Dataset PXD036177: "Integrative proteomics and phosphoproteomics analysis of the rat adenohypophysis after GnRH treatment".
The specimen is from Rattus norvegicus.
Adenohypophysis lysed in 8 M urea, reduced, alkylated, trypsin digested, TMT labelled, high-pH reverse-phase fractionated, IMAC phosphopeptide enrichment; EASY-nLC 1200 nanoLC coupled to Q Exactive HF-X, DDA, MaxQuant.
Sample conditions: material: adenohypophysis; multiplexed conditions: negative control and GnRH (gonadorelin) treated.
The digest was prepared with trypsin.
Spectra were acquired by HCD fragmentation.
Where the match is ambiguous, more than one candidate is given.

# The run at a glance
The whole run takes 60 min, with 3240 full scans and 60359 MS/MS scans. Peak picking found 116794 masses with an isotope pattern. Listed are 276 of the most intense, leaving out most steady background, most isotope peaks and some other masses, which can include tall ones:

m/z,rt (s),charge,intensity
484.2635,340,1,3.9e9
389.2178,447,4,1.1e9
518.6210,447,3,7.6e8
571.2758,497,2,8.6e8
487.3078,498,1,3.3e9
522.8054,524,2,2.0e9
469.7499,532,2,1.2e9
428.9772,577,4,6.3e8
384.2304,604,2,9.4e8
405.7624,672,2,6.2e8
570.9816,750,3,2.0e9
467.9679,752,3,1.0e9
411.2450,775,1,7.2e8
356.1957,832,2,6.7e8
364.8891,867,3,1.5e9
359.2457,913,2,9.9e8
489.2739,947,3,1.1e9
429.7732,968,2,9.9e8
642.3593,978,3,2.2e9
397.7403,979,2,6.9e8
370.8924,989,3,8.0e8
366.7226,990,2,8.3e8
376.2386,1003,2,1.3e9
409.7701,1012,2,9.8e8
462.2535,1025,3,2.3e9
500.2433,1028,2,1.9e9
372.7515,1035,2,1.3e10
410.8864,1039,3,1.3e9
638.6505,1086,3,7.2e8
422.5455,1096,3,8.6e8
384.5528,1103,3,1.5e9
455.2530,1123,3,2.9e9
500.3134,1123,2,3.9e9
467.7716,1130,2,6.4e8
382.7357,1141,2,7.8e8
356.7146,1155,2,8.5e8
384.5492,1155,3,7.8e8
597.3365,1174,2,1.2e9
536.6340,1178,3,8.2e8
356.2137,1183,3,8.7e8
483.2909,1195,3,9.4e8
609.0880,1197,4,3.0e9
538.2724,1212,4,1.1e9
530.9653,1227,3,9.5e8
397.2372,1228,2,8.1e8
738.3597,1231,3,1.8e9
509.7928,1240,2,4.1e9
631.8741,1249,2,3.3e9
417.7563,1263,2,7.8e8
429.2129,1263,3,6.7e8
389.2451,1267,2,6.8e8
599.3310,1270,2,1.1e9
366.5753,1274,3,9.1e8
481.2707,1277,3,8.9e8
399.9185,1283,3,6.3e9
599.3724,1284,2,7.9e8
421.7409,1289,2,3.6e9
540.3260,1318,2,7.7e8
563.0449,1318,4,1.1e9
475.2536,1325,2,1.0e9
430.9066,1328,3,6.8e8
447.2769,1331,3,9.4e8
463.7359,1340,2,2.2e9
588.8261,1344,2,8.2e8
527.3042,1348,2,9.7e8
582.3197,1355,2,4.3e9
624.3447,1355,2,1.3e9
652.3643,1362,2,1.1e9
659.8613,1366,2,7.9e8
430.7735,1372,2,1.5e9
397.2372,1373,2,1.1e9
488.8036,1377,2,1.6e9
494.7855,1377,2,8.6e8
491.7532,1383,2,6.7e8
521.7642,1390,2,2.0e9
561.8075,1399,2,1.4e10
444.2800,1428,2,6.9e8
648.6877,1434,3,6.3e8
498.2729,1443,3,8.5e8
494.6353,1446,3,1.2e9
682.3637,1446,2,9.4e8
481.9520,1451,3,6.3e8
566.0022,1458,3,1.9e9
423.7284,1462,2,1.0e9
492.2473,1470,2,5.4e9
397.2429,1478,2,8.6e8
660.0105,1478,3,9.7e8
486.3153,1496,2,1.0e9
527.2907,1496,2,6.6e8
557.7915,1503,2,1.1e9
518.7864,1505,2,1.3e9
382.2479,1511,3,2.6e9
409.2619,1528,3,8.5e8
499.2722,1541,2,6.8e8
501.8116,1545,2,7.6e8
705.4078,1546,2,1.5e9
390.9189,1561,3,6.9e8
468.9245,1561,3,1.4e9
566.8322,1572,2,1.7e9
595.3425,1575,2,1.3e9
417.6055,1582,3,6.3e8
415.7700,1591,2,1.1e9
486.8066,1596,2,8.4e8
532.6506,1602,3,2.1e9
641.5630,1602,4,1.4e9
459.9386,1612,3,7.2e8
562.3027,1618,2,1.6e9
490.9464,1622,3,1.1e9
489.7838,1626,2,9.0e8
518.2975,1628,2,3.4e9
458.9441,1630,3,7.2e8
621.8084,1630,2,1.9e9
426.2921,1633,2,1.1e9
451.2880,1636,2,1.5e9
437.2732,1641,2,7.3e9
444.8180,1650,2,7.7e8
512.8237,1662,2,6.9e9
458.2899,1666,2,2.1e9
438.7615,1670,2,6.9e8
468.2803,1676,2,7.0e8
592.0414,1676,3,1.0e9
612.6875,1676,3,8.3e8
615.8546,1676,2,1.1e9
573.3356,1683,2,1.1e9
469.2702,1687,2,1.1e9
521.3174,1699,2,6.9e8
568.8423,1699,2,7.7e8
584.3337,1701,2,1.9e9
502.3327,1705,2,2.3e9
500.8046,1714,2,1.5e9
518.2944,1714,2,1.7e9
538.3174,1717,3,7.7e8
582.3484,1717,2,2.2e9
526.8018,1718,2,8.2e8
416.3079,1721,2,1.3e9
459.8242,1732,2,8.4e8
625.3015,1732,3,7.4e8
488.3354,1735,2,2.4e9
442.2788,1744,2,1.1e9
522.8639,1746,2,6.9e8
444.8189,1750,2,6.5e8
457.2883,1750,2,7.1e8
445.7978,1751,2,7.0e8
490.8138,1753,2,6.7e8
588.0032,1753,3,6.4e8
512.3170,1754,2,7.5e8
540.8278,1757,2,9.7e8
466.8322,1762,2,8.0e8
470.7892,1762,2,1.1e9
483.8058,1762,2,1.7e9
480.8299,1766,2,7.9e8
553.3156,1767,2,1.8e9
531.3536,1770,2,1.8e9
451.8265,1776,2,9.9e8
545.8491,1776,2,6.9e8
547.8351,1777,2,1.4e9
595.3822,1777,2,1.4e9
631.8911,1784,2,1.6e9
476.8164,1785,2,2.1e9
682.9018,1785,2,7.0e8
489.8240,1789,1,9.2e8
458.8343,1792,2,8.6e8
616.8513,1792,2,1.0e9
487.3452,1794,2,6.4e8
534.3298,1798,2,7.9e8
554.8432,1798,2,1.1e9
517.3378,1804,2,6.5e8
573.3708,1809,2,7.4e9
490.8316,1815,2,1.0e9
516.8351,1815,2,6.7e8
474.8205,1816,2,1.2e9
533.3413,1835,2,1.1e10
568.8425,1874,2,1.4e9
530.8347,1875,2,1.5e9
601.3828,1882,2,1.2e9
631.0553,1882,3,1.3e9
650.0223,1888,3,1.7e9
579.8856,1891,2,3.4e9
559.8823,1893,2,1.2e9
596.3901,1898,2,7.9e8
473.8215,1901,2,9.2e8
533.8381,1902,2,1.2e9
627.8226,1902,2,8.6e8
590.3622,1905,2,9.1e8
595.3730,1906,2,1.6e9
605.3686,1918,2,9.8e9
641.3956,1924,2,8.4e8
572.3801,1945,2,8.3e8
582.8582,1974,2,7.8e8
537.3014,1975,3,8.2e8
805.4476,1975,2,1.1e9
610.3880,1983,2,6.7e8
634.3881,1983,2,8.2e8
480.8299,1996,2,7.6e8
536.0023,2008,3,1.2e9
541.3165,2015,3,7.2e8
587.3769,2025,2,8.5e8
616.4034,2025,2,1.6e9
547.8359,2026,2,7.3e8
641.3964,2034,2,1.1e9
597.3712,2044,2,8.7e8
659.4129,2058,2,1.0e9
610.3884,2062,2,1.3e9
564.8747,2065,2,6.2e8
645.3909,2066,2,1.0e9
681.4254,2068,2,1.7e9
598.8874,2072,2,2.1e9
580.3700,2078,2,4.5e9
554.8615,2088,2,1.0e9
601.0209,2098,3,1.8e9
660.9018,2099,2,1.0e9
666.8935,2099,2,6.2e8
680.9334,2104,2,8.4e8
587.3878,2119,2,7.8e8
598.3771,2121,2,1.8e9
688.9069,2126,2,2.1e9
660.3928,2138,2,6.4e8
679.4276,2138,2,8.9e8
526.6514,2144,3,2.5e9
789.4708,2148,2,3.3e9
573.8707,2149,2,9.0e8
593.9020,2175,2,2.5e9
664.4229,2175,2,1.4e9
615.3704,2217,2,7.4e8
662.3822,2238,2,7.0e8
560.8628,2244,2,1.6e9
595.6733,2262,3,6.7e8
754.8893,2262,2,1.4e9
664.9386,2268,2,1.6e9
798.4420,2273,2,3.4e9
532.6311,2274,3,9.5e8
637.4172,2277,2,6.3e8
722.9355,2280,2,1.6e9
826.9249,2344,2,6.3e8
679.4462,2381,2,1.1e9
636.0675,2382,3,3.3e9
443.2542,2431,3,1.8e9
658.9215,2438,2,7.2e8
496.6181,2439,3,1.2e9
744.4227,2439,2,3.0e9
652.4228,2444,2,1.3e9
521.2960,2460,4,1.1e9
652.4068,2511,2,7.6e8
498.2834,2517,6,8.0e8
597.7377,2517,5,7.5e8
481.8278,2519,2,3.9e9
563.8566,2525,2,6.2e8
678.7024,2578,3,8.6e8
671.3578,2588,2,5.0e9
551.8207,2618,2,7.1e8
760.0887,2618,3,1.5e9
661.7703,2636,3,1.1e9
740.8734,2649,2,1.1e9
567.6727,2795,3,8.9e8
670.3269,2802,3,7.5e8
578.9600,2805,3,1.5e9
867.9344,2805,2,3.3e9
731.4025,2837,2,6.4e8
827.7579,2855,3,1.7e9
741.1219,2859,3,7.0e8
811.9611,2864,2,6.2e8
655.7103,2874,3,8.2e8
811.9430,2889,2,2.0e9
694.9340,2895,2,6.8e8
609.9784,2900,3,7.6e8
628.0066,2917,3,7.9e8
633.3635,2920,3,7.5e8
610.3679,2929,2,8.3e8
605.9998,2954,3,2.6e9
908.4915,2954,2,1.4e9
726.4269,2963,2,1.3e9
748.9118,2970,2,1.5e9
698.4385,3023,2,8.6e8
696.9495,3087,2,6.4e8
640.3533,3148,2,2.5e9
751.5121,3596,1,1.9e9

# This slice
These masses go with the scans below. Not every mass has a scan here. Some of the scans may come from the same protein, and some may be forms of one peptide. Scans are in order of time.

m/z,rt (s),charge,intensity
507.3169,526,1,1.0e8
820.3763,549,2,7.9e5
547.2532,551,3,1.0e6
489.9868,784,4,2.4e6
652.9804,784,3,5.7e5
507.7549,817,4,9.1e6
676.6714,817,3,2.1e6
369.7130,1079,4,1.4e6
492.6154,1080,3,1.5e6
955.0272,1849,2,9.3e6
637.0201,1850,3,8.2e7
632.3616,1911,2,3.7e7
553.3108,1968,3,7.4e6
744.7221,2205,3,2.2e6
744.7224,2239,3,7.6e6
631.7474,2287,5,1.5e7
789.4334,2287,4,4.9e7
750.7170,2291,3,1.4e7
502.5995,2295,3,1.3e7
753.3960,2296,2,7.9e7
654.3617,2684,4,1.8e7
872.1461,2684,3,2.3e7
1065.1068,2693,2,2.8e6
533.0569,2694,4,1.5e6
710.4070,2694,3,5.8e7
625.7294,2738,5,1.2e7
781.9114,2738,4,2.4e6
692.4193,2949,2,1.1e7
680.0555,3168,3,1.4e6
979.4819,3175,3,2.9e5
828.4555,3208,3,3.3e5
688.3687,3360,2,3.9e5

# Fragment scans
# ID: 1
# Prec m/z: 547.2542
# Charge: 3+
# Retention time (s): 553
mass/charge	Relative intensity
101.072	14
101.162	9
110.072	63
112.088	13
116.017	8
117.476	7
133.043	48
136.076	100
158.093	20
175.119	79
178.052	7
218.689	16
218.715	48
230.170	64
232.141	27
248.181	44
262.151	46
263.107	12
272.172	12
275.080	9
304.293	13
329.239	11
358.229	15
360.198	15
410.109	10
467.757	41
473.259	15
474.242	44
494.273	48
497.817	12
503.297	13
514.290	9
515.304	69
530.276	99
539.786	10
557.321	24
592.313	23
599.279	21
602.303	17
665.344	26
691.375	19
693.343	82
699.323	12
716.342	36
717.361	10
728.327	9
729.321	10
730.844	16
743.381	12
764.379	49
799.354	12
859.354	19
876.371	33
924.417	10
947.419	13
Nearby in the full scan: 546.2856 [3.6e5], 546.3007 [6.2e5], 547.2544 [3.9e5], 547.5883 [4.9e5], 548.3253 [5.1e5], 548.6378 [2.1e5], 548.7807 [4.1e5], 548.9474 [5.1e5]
Matches:
- (+229.16)-QDGYAC(+57.02)NQNQGR	0.99
Source protein: ADAM metallopeptidase domain 23 (Adam23, A0A8I6AMQ9)
What each peak is: 101.072 imm. Q | 112.088 imm. R-NH3 | 133.043 imm. C(cam) | 136.076 imm. Y | 158.093 y1-NH3+ | 175.119 y1+ | 230.170 whole tag | 232.141 y2+ | 275.080 C(+57.02)N internal | 358.229 b1+ | 360.198 y3+ | 473.259 b2+ | 474.242 y4+ | 530.276 b3+ | 602.303 y5+ | 665.344 a4+ | 693.343 b4+ | 699.323 y6-NH3+ | 716.342 y6+ | 764.379 b5+ | 859.354 y7-NH3+ | 876.371 y7+ | 924.417 b6+ | 947.419 y8+

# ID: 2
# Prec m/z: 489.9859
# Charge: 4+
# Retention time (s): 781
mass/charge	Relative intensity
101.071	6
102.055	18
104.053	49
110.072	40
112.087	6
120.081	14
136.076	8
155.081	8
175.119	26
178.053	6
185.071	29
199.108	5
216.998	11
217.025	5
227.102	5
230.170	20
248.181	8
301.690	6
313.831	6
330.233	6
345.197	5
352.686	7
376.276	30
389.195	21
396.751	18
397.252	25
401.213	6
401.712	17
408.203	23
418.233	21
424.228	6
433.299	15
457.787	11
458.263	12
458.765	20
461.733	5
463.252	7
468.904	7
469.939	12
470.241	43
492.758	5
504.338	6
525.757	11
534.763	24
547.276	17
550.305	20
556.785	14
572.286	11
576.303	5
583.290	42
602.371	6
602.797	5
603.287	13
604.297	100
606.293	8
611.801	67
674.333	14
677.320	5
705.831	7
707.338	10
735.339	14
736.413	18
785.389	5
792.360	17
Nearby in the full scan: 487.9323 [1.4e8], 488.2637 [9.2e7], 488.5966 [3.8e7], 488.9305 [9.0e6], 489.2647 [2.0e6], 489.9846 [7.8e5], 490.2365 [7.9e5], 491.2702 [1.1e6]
Matches:
- (+229.16)-GMEGMGPEHSSARPER	0.99
Source protein: 2-oxoglutarate dehydrogenase complex component E1 (Ogdh, Q5XI78) (or a close relative)
What each peak is: 102.055 imm. E | 104.053 imm. M | 110.072 imm. H | 112.087 imm. R-NH3 | 155.081 GP internal | 175.119 y1+ | 199.108 PE-CO internal | 227.102 PE internal | 230.170 whole tag | 313.831 y8+++ | 389.195 y10+++ | 401.213 y3+ | 401.712 y7++ | 408.203 y11+++ | 418.233 b2+ | 461.733 y8-NH3++ | 470.241 y8++ | 525.757 y9-H2O++ | 534.763 y9++ | 547.276 b3+ | 576.303 a4+ | 583.290 y10++ | 602.797 y11-H2O++ | 603.287 y11-NH3++ | 604.297 b4+ | 611.801 y11++ | 677.320 y12++ | 705.831 y13++ | 707.338 a5+ | 735.339 b5+ | 785.389 y7-NH3+ | 792.360 b6+

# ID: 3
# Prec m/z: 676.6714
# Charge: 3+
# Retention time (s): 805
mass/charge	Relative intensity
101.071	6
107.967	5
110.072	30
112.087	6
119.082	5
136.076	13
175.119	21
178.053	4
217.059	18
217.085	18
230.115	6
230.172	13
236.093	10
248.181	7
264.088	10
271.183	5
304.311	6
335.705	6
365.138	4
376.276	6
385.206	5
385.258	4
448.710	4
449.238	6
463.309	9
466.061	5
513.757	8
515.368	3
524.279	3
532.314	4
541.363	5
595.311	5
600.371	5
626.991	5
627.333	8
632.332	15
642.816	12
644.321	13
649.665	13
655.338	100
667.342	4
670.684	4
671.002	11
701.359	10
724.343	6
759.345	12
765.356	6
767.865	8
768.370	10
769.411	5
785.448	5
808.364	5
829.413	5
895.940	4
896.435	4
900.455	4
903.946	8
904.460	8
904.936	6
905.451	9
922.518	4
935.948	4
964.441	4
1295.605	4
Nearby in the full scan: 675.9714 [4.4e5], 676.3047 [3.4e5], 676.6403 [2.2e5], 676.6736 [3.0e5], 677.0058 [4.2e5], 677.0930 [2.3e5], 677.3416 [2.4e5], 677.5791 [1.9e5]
Matches:
- (+229.16)-C(+57.02)M(+15.99)IDQAHQEERPIR	0.90
Source protein: Eukaryotic translation initiation factor 3 subunit K (Eif3k, A0A8I6AIB7)
What each peak is: 101.071 imm. Q | 110.072 imm. H | 112.087 imm. R-NH3 | 175.119 y1+ | 230.172 whole tag | 271.183 y4++ | 335.705 y5++ | 385.258 y3+ | 524.279 y8-NH3++ | 541.363 y4+ | 632.332 y10++ | 655.338 parent-CH4SO+++ | 671.002 parent-NH3+++ | 765.356 b4+ | 829.413 b5-CH4SO+ | 900.455 b6-CH4SO+ | 964.441 b6+

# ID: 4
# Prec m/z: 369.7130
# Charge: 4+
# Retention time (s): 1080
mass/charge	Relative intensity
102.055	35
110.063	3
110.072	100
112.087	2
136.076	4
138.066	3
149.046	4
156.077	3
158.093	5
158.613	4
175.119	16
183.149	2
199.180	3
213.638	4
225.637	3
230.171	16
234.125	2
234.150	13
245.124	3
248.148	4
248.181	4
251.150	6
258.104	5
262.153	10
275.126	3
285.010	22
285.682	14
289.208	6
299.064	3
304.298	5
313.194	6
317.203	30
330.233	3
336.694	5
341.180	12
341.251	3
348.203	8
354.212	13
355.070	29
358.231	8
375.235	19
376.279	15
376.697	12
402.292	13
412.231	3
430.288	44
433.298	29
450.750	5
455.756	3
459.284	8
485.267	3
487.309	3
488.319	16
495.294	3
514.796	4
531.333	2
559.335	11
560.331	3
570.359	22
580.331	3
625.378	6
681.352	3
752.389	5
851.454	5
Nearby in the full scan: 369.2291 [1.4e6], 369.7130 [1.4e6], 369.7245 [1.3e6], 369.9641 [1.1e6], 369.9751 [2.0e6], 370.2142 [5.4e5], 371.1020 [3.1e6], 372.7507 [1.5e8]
Matches:
- (+229.16)-QHADAVHLISR	0.99
Source protein: ADAM metallopeptidase domain 23 (Adam23, A0A8I6AMQ9)
What each peak is: 110.072 imm. H | 112.087 imm. R-NH3 | 158.093 y1-NH3+ | 175.119 y1+ | 230.171 whole tag | 245.124 y2-NH3+ | 248.148 b2++ | 262.153 y2+ | 313.194 y5++ | 330.233 a1+ | 341.180 b4++ | 354.212 y6-NH3++ | 358.231 b1+ | 375.235 y3+ | 376.697 b5++ | 455.756 y8++ | 488.319 y4+ | 495.294 b2+ | 625.378 y5+ | 681.352 b4+ | 752.389 b5+ | 851.454 b6+

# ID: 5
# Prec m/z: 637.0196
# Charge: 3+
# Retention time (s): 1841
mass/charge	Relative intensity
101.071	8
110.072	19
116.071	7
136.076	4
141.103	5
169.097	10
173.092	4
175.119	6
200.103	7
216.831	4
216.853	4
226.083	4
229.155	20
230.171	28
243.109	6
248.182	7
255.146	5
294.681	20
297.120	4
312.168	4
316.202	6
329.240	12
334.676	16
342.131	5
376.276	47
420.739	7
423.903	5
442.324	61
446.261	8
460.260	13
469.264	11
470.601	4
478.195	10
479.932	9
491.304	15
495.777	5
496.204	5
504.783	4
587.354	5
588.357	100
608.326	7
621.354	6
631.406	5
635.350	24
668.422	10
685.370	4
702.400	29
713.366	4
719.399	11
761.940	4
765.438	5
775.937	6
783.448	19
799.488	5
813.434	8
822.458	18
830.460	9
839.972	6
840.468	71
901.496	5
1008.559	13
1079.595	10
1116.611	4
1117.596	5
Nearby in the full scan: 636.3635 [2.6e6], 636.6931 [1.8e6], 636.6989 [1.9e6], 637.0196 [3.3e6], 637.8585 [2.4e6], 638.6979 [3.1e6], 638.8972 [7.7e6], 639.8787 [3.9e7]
Matches:
- (+229.16)-VIPEDGPAAQNPDK(+229.16)	0.99
Source protein: 2-oxoglutarate dehydrogenase complex component E1 (Ogdh, Q5XI78)
What each peak is: 101.071 imm. Q | 141.103 PA-CO internal | 169.097 PA internal | 200.103 AQ internal | 230.171 whole tag | 243.109 QN internal | 294.681 y3++ | 329.240 b1+ | 342.131 PED internal | 376.276 y1+ | 442.324 b2+ | 491.304 y2+ | 496.204 PEDGP internal | 588.357 y3+ | 668.422 b4+ | 685.370 y4-NH3+ | 702.400 y4+ | 765.438 b5-H2O+ | 783.448 b5+ | 813.434 y5-NH3+ | 822.458 b6-H2O+ | 830.460 y5+ | 840.468 b6+ | 901.496 y6+ | 1008.559 b8+ | 1079.595 b9+

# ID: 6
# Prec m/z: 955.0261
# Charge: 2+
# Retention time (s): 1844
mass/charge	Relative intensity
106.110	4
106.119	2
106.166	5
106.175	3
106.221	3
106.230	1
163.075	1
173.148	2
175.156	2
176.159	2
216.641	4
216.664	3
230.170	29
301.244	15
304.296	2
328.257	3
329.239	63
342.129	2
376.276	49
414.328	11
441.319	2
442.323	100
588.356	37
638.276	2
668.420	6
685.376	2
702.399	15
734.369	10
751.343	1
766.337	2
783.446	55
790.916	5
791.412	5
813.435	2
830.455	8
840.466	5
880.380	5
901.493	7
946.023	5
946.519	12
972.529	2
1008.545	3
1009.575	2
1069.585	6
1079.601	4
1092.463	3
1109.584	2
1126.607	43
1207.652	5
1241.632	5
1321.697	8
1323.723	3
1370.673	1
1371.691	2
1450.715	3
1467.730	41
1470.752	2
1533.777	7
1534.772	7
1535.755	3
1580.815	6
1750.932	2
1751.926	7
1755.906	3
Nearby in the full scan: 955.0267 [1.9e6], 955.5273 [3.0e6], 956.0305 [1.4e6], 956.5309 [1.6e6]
Same neutral mass as scan 5, at another charge and at about the same time. The peaks in common include scan 5's b5+, b6+, b9+, y1+, y3+, y4+, y5+ and y6+.
Matches:
- (+229.16)-VIPEDGPAAQNPDK(+229.16)	0.99
Source protein: 2-oxoglutarate dehydrogenase complex component E1 (Ogdh, Q5XI78)
What each peak is: 230.170 whole tag | 301.244 a1+ | 329.239 b1+ | 342.129 PED internal | 376.276 y1+ | 414.328 a2+ | 442.323 b2+ | 588.356 y3+ | 668.420 b4+ | 685.376 y4-NH3+ | 702.399 y4+ | 734.369 y12++ | 783.446 b5+ | 790.916 y13++ | 791.412 y13++ isotope | 813.435 y5-NH3+ | 830.455 y5+ | 840.466 b6+ | 901.493 y6+ | 946.023 parent-H2O++ | 946.519 parent-NH3++ | 972.529 y7+ | 1069.585 y8+ | 1079.601 b9+ | 1109.584 y9-NH3+ | 1126.607 y9+ | 1207.652 b10+ | 1241.632 y10+ | 1321.697 b11+ | 1370.673 y11+ | 1450.715 y12-NH3+ | 1467.730 y12+ | 1533.777 b13+ | 1534.772 b13+ isotope | 1580.815 y13+

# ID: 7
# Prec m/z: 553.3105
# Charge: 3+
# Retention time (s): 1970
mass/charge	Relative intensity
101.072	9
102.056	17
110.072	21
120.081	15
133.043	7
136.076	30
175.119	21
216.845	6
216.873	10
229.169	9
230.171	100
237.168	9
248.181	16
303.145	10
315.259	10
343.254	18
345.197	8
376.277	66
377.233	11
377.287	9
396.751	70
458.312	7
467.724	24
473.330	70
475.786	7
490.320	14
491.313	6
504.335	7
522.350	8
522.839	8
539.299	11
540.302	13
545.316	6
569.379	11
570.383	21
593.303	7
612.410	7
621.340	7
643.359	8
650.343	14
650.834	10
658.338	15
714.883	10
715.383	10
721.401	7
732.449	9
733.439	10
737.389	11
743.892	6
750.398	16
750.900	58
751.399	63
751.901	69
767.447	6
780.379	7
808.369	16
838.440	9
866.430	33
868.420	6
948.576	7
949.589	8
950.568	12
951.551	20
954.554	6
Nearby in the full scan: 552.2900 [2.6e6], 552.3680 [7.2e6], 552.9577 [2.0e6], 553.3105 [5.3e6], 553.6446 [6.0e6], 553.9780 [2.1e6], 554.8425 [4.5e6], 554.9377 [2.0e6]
Matches:
- (+229.16)-LFC(+57.02)SEYRPK(+229.16)	0.99
Source protein: High mobility group protein B1 (Hmgb1, P63159)
What each peak is: 102.056 imm. E | 120.081 imm. F | 133.043 imm. C(cam) | 136.076 imm. Y | 230.171 whole tag | 237.168 y2++ | 315.259 a1+ | 343.254 b1+ | 376.277 y1+ | 396.751 y4++ | 473.330 y2+ | 490.320 b2+ | 593.303 b7++ | 612.410 y3-NH3+ | 658.338 y8++ | 737.389 b4+ | 838.440 a5+ | 866.430 b5+

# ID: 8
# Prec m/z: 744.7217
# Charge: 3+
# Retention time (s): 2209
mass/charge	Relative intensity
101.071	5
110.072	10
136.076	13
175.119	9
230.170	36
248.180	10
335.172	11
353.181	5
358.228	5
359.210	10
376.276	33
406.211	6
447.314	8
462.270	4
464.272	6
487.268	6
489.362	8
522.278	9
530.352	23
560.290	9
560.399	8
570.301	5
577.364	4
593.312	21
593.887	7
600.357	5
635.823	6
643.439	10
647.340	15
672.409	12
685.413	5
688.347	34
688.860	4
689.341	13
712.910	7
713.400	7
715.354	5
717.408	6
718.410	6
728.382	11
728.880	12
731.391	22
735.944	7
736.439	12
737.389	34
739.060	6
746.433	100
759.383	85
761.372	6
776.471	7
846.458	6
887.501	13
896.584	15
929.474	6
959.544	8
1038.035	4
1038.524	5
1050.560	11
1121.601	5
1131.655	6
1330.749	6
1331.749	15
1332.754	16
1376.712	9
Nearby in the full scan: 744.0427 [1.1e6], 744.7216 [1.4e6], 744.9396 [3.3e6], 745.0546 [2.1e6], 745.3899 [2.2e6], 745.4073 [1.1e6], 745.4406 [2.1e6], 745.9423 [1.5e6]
Matches:
- (+229.16)-N(+0.98)TNAGAPPGTAYQSPLSLSR	0.50
- (+229.16)-NTN(+0.98)AGAPPGTAYQSPLSLSR	0.50
Localization is not certain.
Source protein: 2-oxoglutarate dehydrogenase complex component E1 (Ogdh, Q5XI78)
What each peak is (best match): 101.071 imm. Q | 136.076 imm. Y | 175.119 y1+ | 230.170 whole tag | 353.181 PPGT internal | 462.270 y4+ | 560.290 b3+ | 672.409 y6+ | 688.347 b5+ | 688.860 y13++ | 728.382 y14-H2O++ | 728.880 y14-NH3++ | 731.391 a6+ | 737.389 y14++ | 759.383 b6+ | 887.501 y8+ | 1050.560 y9+ | 1121.601 y10+ | 1376.712 y13+

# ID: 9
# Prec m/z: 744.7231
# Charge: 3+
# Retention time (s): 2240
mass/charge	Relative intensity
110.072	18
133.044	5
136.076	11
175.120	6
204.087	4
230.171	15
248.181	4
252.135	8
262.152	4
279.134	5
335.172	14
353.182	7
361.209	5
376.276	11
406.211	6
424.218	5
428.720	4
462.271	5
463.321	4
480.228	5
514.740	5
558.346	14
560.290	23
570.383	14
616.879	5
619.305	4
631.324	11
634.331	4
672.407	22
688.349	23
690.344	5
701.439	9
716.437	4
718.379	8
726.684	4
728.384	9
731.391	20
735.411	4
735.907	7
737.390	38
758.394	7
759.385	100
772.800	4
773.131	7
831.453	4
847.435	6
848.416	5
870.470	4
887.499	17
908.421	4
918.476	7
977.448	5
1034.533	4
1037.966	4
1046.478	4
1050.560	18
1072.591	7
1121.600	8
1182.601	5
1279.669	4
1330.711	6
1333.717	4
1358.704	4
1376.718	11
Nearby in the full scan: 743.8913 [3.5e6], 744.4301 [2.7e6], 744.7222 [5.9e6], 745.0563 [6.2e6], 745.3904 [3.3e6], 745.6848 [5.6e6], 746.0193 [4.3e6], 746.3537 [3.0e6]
Matches:
- (+229.16)-NTN(+0.98)AGAPPGTAYQSPLSLSR	0.65
- (+229.16)-N(+0.98)TNAGAPPGTAYQSPLSLSR	0.35
Localization is not certain.
Source protein: 2-oxoglutarate dehydrogenase complex component E1 (Ogdh, Q5XI78)
What each peak is (best match): 136.076 imm. Y | 175.120 y1+ | 230.171 whole tag | 252.135 PPG internal | 262.152 y2+ | 353.182 PPGT internal | 424.218 PPGTA internal | 462.271 y4+ | 560.290 b3+ | 631.324 b4+ | 672.407 y6+ | 688.349 b5+ | 728.384 y14-H2O++ | 731.391 a6+ | 737.390 y14++ | 759.385 b6+ | 870.470 y8-NH3+ | 887.499 y8+ | 1050.560 y9+ | 1121.600 y10+ | 1182.601 b11+ | 1279.669 y12+ | 1358.704 y13-H2O+ | 1376.718 y13+

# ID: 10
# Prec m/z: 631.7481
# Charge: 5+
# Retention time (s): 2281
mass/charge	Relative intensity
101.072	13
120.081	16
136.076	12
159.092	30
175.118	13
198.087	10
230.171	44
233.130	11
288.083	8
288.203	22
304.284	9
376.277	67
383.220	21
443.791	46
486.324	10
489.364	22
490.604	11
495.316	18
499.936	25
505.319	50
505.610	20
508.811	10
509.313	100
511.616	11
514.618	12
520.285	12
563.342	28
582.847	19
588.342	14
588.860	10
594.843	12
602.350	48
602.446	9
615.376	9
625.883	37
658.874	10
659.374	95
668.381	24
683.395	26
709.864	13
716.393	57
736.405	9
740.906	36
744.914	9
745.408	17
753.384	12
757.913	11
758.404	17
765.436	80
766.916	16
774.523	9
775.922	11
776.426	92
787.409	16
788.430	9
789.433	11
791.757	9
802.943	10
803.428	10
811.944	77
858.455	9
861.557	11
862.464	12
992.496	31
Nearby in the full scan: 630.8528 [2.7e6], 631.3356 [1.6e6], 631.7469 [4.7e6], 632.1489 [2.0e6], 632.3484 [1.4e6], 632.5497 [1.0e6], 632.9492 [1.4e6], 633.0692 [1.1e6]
Matches:
- (+229.16)-K(+229.16)LGEMWNNTAADDK(+229.16)QPYEK(+229.16)	0.99
Source protein: High mobility group protein B1 (Hmgb1, P63159)
What each peak is: 101.072 imm. Q | 136.076 imm. Y | 159.092 imm. W | 230.171 whole tag | 376.277 y1+ | 383.220 y4++ | 443.791 b4++ | 486.324 K(+229.16)Q internal | 505.319 y2+ | 509.313 b5++ | 602.350 b6++ | 625.883 y6++ | 659.374 b7++ | 668.381 y3+ | 683.395 y7++ | 716.393 b8++ | 740.906 y8++ | 757.913 b9-H2O++ | 758.404 b9-NH3++ | 765.436 y4+ | 766.916 b9++ | 776.426 y9++ | 789.433 parent++++ | 802.943 y10-H2O++ | 803.428 y10-NH3++ | 811.944 y10++ | 862.464 y11++

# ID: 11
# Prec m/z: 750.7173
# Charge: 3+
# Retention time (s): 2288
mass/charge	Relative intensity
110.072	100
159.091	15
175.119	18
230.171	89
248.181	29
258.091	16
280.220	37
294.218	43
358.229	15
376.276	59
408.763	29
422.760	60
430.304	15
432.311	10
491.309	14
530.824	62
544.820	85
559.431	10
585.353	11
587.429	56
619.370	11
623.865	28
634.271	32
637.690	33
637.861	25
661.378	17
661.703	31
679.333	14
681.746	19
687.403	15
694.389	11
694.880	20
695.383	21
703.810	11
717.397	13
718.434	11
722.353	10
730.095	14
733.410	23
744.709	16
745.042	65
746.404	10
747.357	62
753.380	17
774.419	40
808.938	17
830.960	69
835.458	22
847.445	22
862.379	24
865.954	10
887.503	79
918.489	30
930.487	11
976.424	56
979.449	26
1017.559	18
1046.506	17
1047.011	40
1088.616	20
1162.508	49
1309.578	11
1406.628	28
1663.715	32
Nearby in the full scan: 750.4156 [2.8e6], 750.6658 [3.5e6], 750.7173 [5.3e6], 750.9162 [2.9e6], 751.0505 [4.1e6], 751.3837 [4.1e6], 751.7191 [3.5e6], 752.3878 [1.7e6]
Matches:
- (+229.16)-K(+229.16)PC(+57.02)PFWNDINQC(+57.02)GR	0.99
Source protein: ERO1-like protein alpha (Ero1a, Q8R4A1)
What each peak is: 159.091 imm. W | 175.119 y1+ | 230.171 whole tag | 294.218 b1++ | 422.760 b3++ | 544.820 b5++ | 559.431 a1+ | 587.429 b1+ | 634.271 y5+ | 637.861 b6++ | 694.880 b7++ | 695.383 b7++ isotope | 744.709 parent-H2O+++ | 745.042 parent-NH3+++ | 747.357 y6+ | 808.938 b9++ | 862.379 y7+ | 865.954 b10++ | 976.424 y8+ | 1162.508 y9+ | 1309.578 y10+ | 1406.628 y11+ | 1663.715 y13+

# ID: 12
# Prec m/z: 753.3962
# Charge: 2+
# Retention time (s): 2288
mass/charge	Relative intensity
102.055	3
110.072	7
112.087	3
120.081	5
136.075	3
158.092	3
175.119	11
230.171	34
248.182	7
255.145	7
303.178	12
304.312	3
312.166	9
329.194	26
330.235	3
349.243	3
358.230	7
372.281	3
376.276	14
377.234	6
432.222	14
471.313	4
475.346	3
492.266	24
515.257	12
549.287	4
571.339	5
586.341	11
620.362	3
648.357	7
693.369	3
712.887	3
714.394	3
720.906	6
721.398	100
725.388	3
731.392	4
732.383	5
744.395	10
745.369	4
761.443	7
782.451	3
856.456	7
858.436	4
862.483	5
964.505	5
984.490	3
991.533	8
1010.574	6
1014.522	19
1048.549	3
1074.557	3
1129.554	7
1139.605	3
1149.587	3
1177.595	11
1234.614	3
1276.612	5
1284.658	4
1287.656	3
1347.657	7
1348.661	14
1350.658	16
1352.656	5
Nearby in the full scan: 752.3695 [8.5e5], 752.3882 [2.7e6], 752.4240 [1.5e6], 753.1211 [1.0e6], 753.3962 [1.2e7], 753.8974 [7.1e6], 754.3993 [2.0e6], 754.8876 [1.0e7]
Matches:
- (+229.16)-FDGVLTEGEGPR	0.99
Source protein: ERO1-like protein alpha (Ero1a, Q8R4A1)
What each peak is: 102.055 imm. E | 112.087 imm. R-NH3 | 120.081 imm. F | 158.092 y1-NH3+ | 175.119 y1+ | 230.171 whole tag | 255.145 y2-NH3+ | 312.166 y3-NH3+ | 329.194 y3+ | 349.243 a1+ | 377.234 b1+ | 492.266 b2+ | 515.257 y5+ | 549.287 b3+ | 620.362 a4+ | 648.357 b4+ | 744.395 parent-H2O++ | 761.443 b5+ | 858.436 y8+ | 862.483 b6+ | 991.533 b7+ | 1014.522 y10+ | 1048.549 b8+ | 1129.554 y11+ | 1177.595 b9+ | 1234.614 b10+

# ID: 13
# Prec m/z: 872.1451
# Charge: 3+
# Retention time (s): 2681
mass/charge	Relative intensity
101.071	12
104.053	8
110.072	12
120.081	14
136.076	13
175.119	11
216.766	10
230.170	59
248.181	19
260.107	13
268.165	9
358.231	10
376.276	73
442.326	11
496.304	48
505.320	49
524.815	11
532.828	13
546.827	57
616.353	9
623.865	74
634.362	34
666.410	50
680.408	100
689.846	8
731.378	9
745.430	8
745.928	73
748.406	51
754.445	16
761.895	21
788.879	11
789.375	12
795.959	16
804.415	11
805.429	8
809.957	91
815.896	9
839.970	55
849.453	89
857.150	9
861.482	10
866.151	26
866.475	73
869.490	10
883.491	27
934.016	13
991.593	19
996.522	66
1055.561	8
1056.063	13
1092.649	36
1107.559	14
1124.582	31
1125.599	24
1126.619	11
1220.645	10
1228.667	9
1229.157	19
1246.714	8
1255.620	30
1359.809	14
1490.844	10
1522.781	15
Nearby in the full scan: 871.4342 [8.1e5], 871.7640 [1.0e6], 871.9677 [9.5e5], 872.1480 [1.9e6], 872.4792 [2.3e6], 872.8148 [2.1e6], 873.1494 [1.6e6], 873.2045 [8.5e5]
Matches:
- (+229.16)-QK(+229.16)FETPGIMQFTNEEK(+229.16)	0.99
Source protein: 2-oxoglutarate dehydrogenase complex component E1 (Ogdh, Q5XI78)
What each peak is: 101.071 imm. Q | 104.053 imm. M | 120.081 imm. F | 230.170 whole tag | 260.107 MQ internal | 268.165 PGI internal | 358.231 b1+ | 376.276 y1+ | 496.304 b4++ | 505.320 y2+ | 546.827 b5++ | 616.353 y3-H2O+ | 623.865 b7++ | 634.362 y3+ | 680.408 b8++ | 731.378 y4-NH3+ | 745.928 b9++ | 748.406 y4+ | 761.895 y11++ | 809.957 b10++ | 849.453 y5+ | 866.475 parent-NH3+++ | 883.491 b11++ | 934.016 b12++ | 991.593 b4+ | 996.522 y6+ | 1055.561 b14++ | 1056.063 b14++ isotope | 1092.649 b5+ | 1107.559 y7-NH3+ | 1124.582 y7+ | 1246.714 b7+ | 1255.620 y8+ | 1359.809 b8+ | 1490.844 b9+ | 1522.781 y11+

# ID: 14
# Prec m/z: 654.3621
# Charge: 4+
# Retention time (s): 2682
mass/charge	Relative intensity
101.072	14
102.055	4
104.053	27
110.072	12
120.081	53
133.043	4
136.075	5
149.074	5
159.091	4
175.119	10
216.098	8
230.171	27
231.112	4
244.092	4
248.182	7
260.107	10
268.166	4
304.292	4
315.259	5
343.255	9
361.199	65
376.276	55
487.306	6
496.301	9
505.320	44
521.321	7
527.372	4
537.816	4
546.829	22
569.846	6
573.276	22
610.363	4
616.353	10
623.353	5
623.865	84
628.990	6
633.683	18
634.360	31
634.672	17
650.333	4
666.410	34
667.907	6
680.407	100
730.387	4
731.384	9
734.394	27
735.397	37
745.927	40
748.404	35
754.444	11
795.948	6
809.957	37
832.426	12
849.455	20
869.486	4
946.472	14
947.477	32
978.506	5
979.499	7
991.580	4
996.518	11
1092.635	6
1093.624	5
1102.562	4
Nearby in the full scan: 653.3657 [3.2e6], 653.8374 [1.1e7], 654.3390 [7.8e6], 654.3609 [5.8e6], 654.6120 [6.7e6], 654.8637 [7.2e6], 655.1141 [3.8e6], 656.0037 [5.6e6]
Same neutral mass as scan 13, in a different charge state and at about the same time. Recurring here: scan 13's b9++, b10++, y1+, y2+, y3+, y4+, y5+ and y6+.
Matches:
- (+229.16)-QK(+229.16)FETPGIMQFTNEEK(+229.16)	0.99
Source protein: 2-oxoglutarate dehydrogenase complex component E1 (Ogdh, Q5XI78)
What each peak is: 101.072 imm. Q | 102.055 imm. E | 104.053 imm. M | 120.081 imm. F | 216.098 TN internal | 230.171 whole tag | 244.092 NE internal | 260.107 MQ internal | 268.166 PGI internal | 376.276 y1+ | 487.306 y2-H2O+ | 496.301 b4++ | 505.320 y2+ | 537.816 b5-H2O++ | 546.829 b5++ | 616.353 y3-H2O+ | 623.865 b7++ | 634.360 y3+ | 680.407 b8++ | 730.387 y4-H2O+ | 731.384 y4-NH3+ | 745.927 b9++ | 748.404 y4+ | 809.957 b10++ | 832.426 y5-NH3+ | 849.455 y5+ | 978.506 y6-H2O+ | 979.499 y6-NH3+ | 996.518 y6+ | 1092.635 b5+

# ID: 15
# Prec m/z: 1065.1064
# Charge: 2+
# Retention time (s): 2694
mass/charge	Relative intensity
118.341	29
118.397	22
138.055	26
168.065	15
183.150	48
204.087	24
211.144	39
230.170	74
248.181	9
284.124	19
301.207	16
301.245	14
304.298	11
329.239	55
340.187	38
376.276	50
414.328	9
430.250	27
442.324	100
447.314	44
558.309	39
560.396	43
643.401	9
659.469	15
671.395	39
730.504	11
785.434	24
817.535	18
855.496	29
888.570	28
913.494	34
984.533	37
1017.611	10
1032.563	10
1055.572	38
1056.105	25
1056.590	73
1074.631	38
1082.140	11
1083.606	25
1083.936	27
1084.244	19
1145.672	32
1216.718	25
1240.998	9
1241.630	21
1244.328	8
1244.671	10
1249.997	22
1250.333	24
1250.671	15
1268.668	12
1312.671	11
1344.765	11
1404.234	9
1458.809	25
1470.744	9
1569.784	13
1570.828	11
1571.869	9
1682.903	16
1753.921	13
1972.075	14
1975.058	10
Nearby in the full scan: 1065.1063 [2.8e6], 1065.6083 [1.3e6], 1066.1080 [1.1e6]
Matches:
- (+229.16)-AEQINQAAGEASAVLAK(+229.16)	0.99
Source protein: Stomatin-like protein 2, mitochondrial (Stoml2, Q4FZT0)
What each peak is: 230.170 whole tag | 301.207 b1+ | 376.276 y1+ | 430.250 b2+ | 447.314 y2+ | 558.309 b3+ | 560.396 y3+ | 643.401 a4+ | 659.469 y4+ | 671.395 b4+ | 730.504 y5+ | 785.434 b5+ | 817.535 y6+ | 888.570 y7+ | 913.494 b6+ | 984.533 b7+ | 1017.611 y8+ | 1055.572 b8+ | 1056.105 parent-H2O++ | 1056.590 parent-NH3++ | 1074.631 y9+ | 1145.672 y10+ | 1216.718 y11+ | 1241.630 b10+ | 1312.671 b11+ | 1344.765 y12+ | 1458.809 y13+ | 1470.744 b13+ | 1569.784 b14+ | 1682.903 b15+ | 1753.921 b16+

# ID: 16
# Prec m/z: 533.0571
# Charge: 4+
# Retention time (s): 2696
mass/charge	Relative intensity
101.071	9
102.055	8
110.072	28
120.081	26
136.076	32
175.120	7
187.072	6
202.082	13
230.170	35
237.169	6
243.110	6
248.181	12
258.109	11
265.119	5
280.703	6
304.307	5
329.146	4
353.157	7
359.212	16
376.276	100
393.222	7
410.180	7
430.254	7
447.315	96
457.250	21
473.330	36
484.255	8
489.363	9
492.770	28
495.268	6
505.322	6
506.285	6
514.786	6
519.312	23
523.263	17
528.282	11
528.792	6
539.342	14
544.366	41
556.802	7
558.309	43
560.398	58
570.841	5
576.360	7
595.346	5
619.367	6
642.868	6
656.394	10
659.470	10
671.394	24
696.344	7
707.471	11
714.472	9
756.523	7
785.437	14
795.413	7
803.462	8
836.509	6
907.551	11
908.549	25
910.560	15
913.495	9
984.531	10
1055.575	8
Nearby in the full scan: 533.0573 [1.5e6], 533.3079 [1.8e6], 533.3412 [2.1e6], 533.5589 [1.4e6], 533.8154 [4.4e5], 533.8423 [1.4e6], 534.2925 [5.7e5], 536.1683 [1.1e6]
The same neutral mass as scan 15, in a different charge state and at about the same time. The peaks in common include that scan's b5+, b6+, b7+, b8+, y1+, y2+, y3+ and y4+.
Matches:
- (+229.16)-AEQINQAAGEASAVLAK(+229.16)	0.99
Source protein: Stomatin-like protein 2, mitochondrial (Stoml2, Q4FZT0)
What each peak is: 101.071 imm. Q | 102.055 imm. E | 230.170 whole tag | 258.109 AGE internal | 280.703 y3++ | 329.146 AAGE internal | 376.276 y1+ | 430.254 b2+ | 447.315 y2+ | 484.255 QINQ internal | 558.309 b3+ | 560.398 y3+ | 659.470 y4+ | 671.394 b4+ | 785.437 b5+ | 913.495 b6+ | 984.531 b7+ | 1055.575 b8+

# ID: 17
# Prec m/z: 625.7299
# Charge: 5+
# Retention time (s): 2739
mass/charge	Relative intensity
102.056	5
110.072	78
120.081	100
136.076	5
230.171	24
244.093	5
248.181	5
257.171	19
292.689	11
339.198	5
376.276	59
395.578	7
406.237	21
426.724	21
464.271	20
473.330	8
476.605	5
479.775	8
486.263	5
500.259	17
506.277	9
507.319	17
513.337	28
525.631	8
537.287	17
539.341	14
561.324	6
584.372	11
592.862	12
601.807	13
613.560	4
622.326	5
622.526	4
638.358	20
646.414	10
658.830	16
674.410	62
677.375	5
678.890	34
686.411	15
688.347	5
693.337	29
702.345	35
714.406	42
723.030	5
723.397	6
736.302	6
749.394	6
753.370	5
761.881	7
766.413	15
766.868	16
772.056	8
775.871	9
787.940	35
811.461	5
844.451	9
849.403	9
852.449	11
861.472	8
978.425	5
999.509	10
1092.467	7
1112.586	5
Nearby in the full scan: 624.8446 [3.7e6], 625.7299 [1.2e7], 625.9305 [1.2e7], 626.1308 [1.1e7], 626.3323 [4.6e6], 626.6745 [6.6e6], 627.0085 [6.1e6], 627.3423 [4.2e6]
Matches:
- (+229.16)-SFPLHFDENSFFAGDK(+229.16)NEAHK(+229.16)	0.99
Source protein: ERO1-like protein alpha (Ero1a, Q8R4A1)
What each peak is: 102.056 imm. E | 110.072 imm. H | 120.081 imm. F | 230.171 whole tag | 244.093 EN internal | 257.171 y2++ | 292.689 y3++ | 376.276 y1+ | 395.578 y6+++ | 406.237 b5++ | 464.271 b2+ | 476.605 y9+++ | 479.775 b6++ | 513.337 y2+ | 525.631 y10+++ | 537.287 b7++ | 561.324 b3+ | 584.372 y3+ | 592.862 y6++ | 601.807 b8++ | 622.326 parent-NH3^5 | 622.526 parent-NH3^5 isotope | 646.414 a4+ | 658.830 b9++ | 674.410 b4+ | 678.890 y8++ | 693.337 b10-H2O++ | 702.345 b10++ | 714.406 y9++ | 723.030 y15+++ | 766.868 b11-H2O++ | 772.056 y16+++ | 775.871 b11++ | 787.940 y10++ | 811.461 b5+ | 849.403 b12++ | 861.472 y11++

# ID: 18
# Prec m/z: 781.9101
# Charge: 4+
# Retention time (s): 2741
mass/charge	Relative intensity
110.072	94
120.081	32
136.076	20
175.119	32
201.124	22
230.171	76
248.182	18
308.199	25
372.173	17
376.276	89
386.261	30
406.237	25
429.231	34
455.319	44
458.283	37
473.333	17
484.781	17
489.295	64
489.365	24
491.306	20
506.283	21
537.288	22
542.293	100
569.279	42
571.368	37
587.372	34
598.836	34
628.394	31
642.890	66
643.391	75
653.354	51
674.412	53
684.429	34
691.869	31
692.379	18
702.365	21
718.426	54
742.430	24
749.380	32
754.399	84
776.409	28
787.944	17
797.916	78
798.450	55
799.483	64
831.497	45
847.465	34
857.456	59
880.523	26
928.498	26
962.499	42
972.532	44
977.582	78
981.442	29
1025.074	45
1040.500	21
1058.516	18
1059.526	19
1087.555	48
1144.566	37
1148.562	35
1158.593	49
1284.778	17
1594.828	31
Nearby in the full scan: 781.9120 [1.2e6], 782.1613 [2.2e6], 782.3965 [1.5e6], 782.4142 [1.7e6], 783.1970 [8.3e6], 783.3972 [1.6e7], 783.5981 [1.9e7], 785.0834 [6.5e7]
Same neutral mass as scan 17, in a different charge state and at about the same time. The peaks in common include that scan's b4+, b5++, b7++, y1+ and y10++.
Matches:
- (+229.16)-SFPLHFDENSFFAGDK(+229.16)NEAHK(+229.16)	0.90
Source protein: ERO1-like protein alpha (Ero1a, Q8R4A1)
What each peak is: 110.072 imm. H | 120.081 imm. F | 230.171 whole tag | 376.276 y1+ | 406.237 b5++ | 537.288 b7++ | 674.412 b4+ | 787.944 y10++

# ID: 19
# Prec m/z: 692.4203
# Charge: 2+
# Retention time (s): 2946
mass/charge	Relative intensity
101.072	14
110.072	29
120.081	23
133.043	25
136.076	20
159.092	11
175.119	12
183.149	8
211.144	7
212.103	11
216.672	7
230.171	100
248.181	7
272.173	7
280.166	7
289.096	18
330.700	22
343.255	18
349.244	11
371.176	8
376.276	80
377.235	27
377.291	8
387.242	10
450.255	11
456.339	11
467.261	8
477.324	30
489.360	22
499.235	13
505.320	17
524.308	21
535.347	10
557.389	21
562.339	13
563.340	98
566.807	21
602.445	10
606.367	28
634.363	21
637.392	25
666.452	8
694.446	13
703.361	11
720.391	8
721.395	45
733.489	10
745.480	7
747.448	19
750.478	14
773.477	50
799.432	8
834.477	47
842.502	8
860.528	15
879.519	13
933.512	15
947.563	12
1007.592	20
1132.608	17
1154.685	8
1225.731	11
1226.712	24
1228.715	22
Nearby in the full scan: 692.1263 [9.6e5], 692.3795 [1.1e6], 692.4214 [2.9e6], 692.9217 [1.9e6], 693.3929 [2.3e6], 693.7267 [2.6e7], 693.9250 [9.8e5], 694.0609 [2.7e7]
Matches:
- (+229.16)-FFLIEEK(+229.16)	0.99
Source protein: Transformation/transcription domain-associated protein (Trrap, A0ABK0M266)
What each peak is: 120.081 imm. F | 230.171 whole tag | 349.244 a1+ | 376.276 y1+ | 377.235 b1+ | 505.320 y2+ | 524.308 b2+ | 634.363 y3+ | 637.392 b3+ | 747.448 y4+ | 750.478 b4+ | 860.528 y5+ | 879.519 b5+ | 1007.592 y6+

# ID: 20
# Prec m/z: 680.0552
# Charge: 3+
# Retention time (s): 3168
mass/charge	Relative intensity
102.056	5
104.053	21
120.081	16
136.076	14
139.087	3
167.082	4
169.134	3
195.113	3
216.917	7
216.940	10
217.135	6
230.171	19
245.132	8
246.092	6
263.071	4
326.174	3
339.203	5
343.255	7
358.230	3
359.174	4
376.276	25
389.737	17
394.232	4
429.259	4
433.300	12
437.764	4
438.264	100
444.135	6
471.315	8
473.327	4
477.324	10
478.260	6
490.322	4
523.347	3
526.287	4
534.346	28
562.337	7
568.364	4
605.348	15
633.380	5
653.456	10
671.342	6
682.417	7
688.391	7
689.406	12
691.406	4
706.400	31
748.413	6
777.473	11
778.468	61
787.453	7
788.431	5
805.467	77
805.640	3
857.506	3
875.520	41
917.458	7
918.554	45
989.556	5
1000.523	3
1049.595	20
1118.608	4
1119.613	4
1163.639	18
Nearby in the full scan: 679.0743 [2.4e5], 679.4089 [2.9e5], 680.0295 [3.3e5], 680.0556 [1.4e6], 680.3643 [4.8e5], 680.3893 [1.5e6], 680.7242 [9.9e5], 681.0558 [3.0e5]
Matches:
- (+229.16)-LFDTVIMNPPFGTK(+229.16)	0.99
Source protein: Methyltransferase-like protein 5 (Mettl5, A0A8I6AKX6)
What each peak is: 104.053 imm. M | 120.081 imm. F | 195.113 PP internal | 217.135 IM-CO internal | 230.171 whole tag | 245.132 IM internal | 246.092 MN internal | 343.255 b1+ | 359.174 IMN internal | 376.276 y1+ | 389.737 y5++ | 429.259 y6-H2O++ | 438.264 y6++ | 477.324 y2+ | 490.322 b2+ | 534.346 y3+ | 605.348 b3+ | 688.391 b4-H2O+ | 706.400 b4+ | 777.473 a5+ | 778.468 y5+ | 787.453 b5-H2O+ | 805.467 b5+ | 857.506 y6-H2O+ | 875.520 y6+ | 918.554 b6+ | 989.556 y7+ | 1049.595 b7+ | 1163.639 b8+

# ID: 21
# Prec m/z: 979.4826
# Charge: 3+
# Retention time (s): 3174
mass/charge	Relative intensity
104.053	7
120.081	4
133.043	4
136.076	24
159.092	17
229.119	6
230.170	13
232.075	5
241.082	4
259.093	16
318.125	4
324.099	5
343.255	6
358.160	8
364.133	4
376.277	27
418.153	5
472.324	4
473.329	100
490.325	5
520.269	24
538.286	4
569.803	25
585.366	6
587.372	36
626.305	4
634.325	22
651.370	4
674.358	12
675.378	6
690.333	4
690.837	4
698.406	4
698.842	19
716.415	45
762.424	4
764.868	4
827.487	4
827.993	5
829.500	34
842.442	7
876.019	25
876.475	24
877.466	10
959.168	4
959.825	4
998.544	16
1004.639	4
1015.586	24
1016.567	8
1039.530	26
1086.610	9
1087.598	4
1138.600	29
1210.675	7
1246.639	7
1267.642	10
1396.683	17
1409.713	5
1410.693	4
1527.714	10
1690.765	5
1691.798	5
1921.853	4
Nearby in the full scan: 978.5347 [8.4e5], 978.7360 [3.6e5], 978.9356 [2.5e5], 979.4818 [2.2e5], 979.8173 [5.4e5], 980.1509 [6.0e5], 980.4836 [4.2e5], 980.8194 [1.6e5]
Matches:
- (+229.16)-LSGTSSNYVEEMYC(+57.02)AWLENPK(+229.16)	0.99
Source protein: 2-oxoglutarate dehydrogenase complex component E1 (Ogdh, Q5XI78)
What each peak is: 104.053 imm. M | 133.043 imm. C(cam) | 136.076 imm. Y | 159.092 imm. W | 229.119 VE internal | 230.170 whole tag | 232.075 C(+57.02)A internal | 241.082 EE-H2O internal | 259.093 EE internal | 324.099 YC(+57.02) internal | 343.255 b1+ | 358.160 VEE internal | 376.277 y1+ | 418.153 C(+57.02)AW internal | 473.329 y2+ | 587.372 y3+ | 675.378 b5+ | 698.406 y4-H2O+ | 716.415 y4+ | 762.424 b6+ | 829.500 y5+ | 876.475 b7+ | 998.544 y6-NH3+ | 1015.586 y6+ | 1039.530 b8+ | 1086.610 y7+ | 1138.600 b9+ | 1246.639 y8+ | 1267.642 b10+ | 1396.683 b11+ | 1409.713 y9+ | 1527.714 b12+ | 1690.765 b13+ | 1921.853 b15+

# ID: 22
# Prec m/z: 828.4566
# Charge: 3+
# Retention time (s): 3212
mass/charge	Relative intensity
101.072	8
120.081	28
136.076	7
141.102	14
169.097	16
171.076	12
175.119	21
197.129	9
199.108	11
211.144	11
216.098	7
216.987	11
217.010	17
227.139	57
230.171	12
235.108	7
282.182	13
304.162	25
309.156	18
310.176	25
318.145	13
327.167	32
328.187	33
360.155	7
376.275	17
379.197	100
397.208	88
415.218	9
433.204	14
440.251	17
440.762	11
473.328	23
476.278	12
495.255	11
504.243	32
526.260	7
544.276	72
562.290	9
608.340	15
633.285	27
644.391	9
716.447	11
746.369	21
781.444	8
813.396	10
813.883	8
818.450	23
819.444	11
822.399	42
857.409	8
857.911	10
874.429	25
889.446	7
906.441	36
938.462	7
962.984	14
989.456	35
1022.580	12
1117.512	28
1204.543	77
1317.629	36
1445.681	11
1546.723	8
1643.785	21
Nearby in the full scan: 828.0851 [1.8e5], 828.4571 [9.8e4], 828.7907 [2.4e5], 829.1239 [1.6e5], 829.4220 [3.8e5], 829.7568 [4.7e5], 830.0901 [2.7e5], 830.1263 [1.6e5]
Matches:
- (+229.16)-YLQFVAALTDVNTPDETK(+229.16)	0.60
Source protein: Transformation/transcription domain-associated protein (Trrap, A0ABK0M266), if the peptide is right
What each peak is: 101.072 imm. Q | 120.081 imm. F | 136.076 imm. Y | 230.171 whole tag | 376.275 y1+ | 781.444 b4+ | 818.450 y5+ | 1022.580 b7+

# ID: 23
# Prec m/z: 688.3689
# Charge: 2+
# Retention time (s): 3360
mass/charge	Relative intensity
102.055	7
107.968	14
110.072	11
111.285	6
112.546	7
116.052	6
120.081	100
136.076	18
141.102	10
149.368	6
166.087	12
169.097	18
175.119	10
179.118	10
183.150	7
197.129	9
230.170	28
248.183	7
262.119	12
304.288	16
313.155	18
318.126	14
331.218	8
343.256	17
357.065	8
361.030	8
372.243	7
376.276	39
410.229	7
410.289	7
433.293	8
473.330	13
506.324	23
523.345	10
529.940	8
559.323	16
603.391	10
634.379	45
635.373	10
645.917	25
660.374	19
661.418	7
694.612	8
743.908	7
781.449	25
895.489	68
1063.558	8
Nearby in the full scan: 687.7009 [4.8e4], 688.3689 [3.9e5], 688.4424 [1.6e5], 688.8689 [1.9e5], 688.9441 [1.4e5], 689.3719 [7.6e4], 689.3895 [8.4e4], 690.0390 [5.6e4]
Matches:
- (+229.16)-LYQFNPAFF	0.99
Source protein: Eukaryotic translation initiation factor 3 subunit K (Eif3k, A0A8I6AIB7)
What each peak is: 120.081 imm. F | 136.076 imm. Y | 141.102 PA-CO internal | 166.087 y1+ | 169.097 PA internal | 230.170 whole tag | 262.119 FN internal | 313.155 y2+ | 343.256 b1+ | 506.324 b2+ | 634.379 b3+ | 781.449 b4+ | 895.489 b5+

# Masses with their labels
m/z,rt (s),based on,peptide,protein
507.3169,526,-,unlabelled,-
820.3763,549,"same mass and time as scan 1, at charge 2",(+229.16)-QDGYAC(+57.02)NQNQGR,Adam23
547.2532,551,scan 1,(+229.16)-QDGYAC(+57.02)NQNQGR,Adam23
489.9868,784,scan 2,(+229.16)-GMEGMGPEHSSARPER,Ogdh (or a close relative)
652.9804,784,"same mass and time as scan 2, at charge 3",(+229.16)-GMEGMGPEHSSARPER,Ogdh (or a close relative)
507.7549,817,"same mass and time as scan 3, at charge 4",(+229.16)-C(+57.02)M(+15.99)IDQAHQEERPIR,Eif3k
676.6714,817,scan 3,(+229.16)-C(+57.02)M(+15.99)IDQAHQEERPIR,Eif3k
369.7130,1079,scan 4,(+229.16)-QHADAVHLISR,Adam23
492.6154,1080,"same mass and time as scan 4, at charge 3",(+229.16)-QHADAVHLISR,Adam23
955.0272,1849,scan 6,(+229.16)-VIPEDGPAAQNPDK(+229.16),Ogdh
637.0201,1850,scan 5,(+229.16)-VIPEDGPAAQNPDK(+229.16),Ogdh
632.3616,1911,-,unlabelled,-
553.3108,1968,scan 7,(+229.16)-LFC(+57.02)SEYRPK(+229.16),Hmgb1
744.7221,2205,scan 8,(+229.16)-N(+0.98)TNAGAPPGTAYQSPLSLSR (site uncertain),Ogdh
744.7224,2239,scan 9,(+229.16)-NTN(+0.98)AGAPPGTAYQSPLSLSR (site uncertain),Ogdh
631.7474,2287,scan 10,(+229.16)-K(+229.16)LGEMWNNTAADDK(+229.16)QPYEK(+229.16),Hmgb1
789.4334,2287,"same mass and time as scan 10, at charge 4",(+229.16)-K(+229.16)LGEMWNNTAADDK(+229.16)QPYEK(+229.16),Hmgb1
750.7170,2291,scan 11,(+229.16)-K(+229.16)PC(+57.02)PFWNDINQC(+57.02)GR,Ero1a
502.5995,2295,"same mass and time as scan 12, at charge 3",(+229.16)-FDGVLTEGEGPR,Ero1a
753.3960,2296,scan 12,(+229.16)-FDGVLTEGEGPR,Ero1a
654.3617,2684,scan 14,(+229.16)-QK(+229.16)FETPGIMQFTNEEK(+229.16),Ogdh
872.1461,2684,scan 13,(+229.16)-QK(+229.16)FETPGIMQFTNEEK(+229.16),Ogdh
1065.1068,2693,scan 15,(+229.16)-AEQINQAAGEASAVLAK(+229.16),Stoml2
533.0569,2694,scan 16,(+229.16)-AEQINQAAGEASAVLAK(+229.16),Stoml2
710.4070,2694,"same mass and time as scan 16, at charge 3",(+229.16)-AEQINQAAGEASAVLAK(+229.16),Stoml2
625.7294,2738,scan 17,(+229.16)-SFPLHFDENSFFAGDK(+229.16)NEAHK(+229.16),Ero1a
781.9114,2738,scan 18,(+229.16)-SFPLHFDENSFFAGDK(+229.16)NEAHK(+229.16),Ero1a
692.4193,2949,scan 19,(+229.16)-FFLIEEK(+229.16),Trrap
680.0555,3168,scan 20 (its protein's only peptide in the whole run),(+229.16)-LFDTVIMNPPFGTK(+229.16),Mettl5 (rests on one peptide)
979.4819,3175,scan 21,(+229.16)-LSGTSSNYVEEMYC(+57.02)AWLENPK(+229.16),Ogdh
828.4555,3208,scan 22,(+229.16)-YLQFVAALTDVNTPDETK(+229.16) (uncertain),"Trrap, if the peptide is right"
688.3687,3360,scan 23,(+229.16)-LYQFNPAFF,Eif3k

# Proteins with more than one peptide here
- Scans 1 and 4: 2 peptides of ADAM metallopeptidase domain 23 (Adam23, A0A8I6AMQ9). These scans cover residues 377-387 and 583-594 of its 879 residues.
- Scans 2, 5, 6, 8, 9, 13, 14 and 21: 5 peptides of 2-oxoglutarate dehydrogenase complex component E1 (Ogdh, Q5XI78). These scans cover residues 50-70, 82-101, 236-251, 782-797 and 884-897 of its 1023 residues. 1 of the peptides could also come from a close relative.
- Scans 3 and 23: 2 peptides of Eukaryotic translation initiation factor 3 subunit K (Eif3k, A0A8I6AIB7). These scans cover residues 53-61 and 87-100 of its 264 residues.
- Scans 7 and 10: 2 peptides of High mobility group protein B1 (Hmgb1, P63159). These scans cover residues 104-112 and 128-146 of its 215 residues.
- Scans 11, 12, 17 and 18: 3 peptides of ERO1-like protein alpha (Ero1a, Q8R4A1). These scans cover residues 83-96, 284-295 and 349-369 of its 464 residues.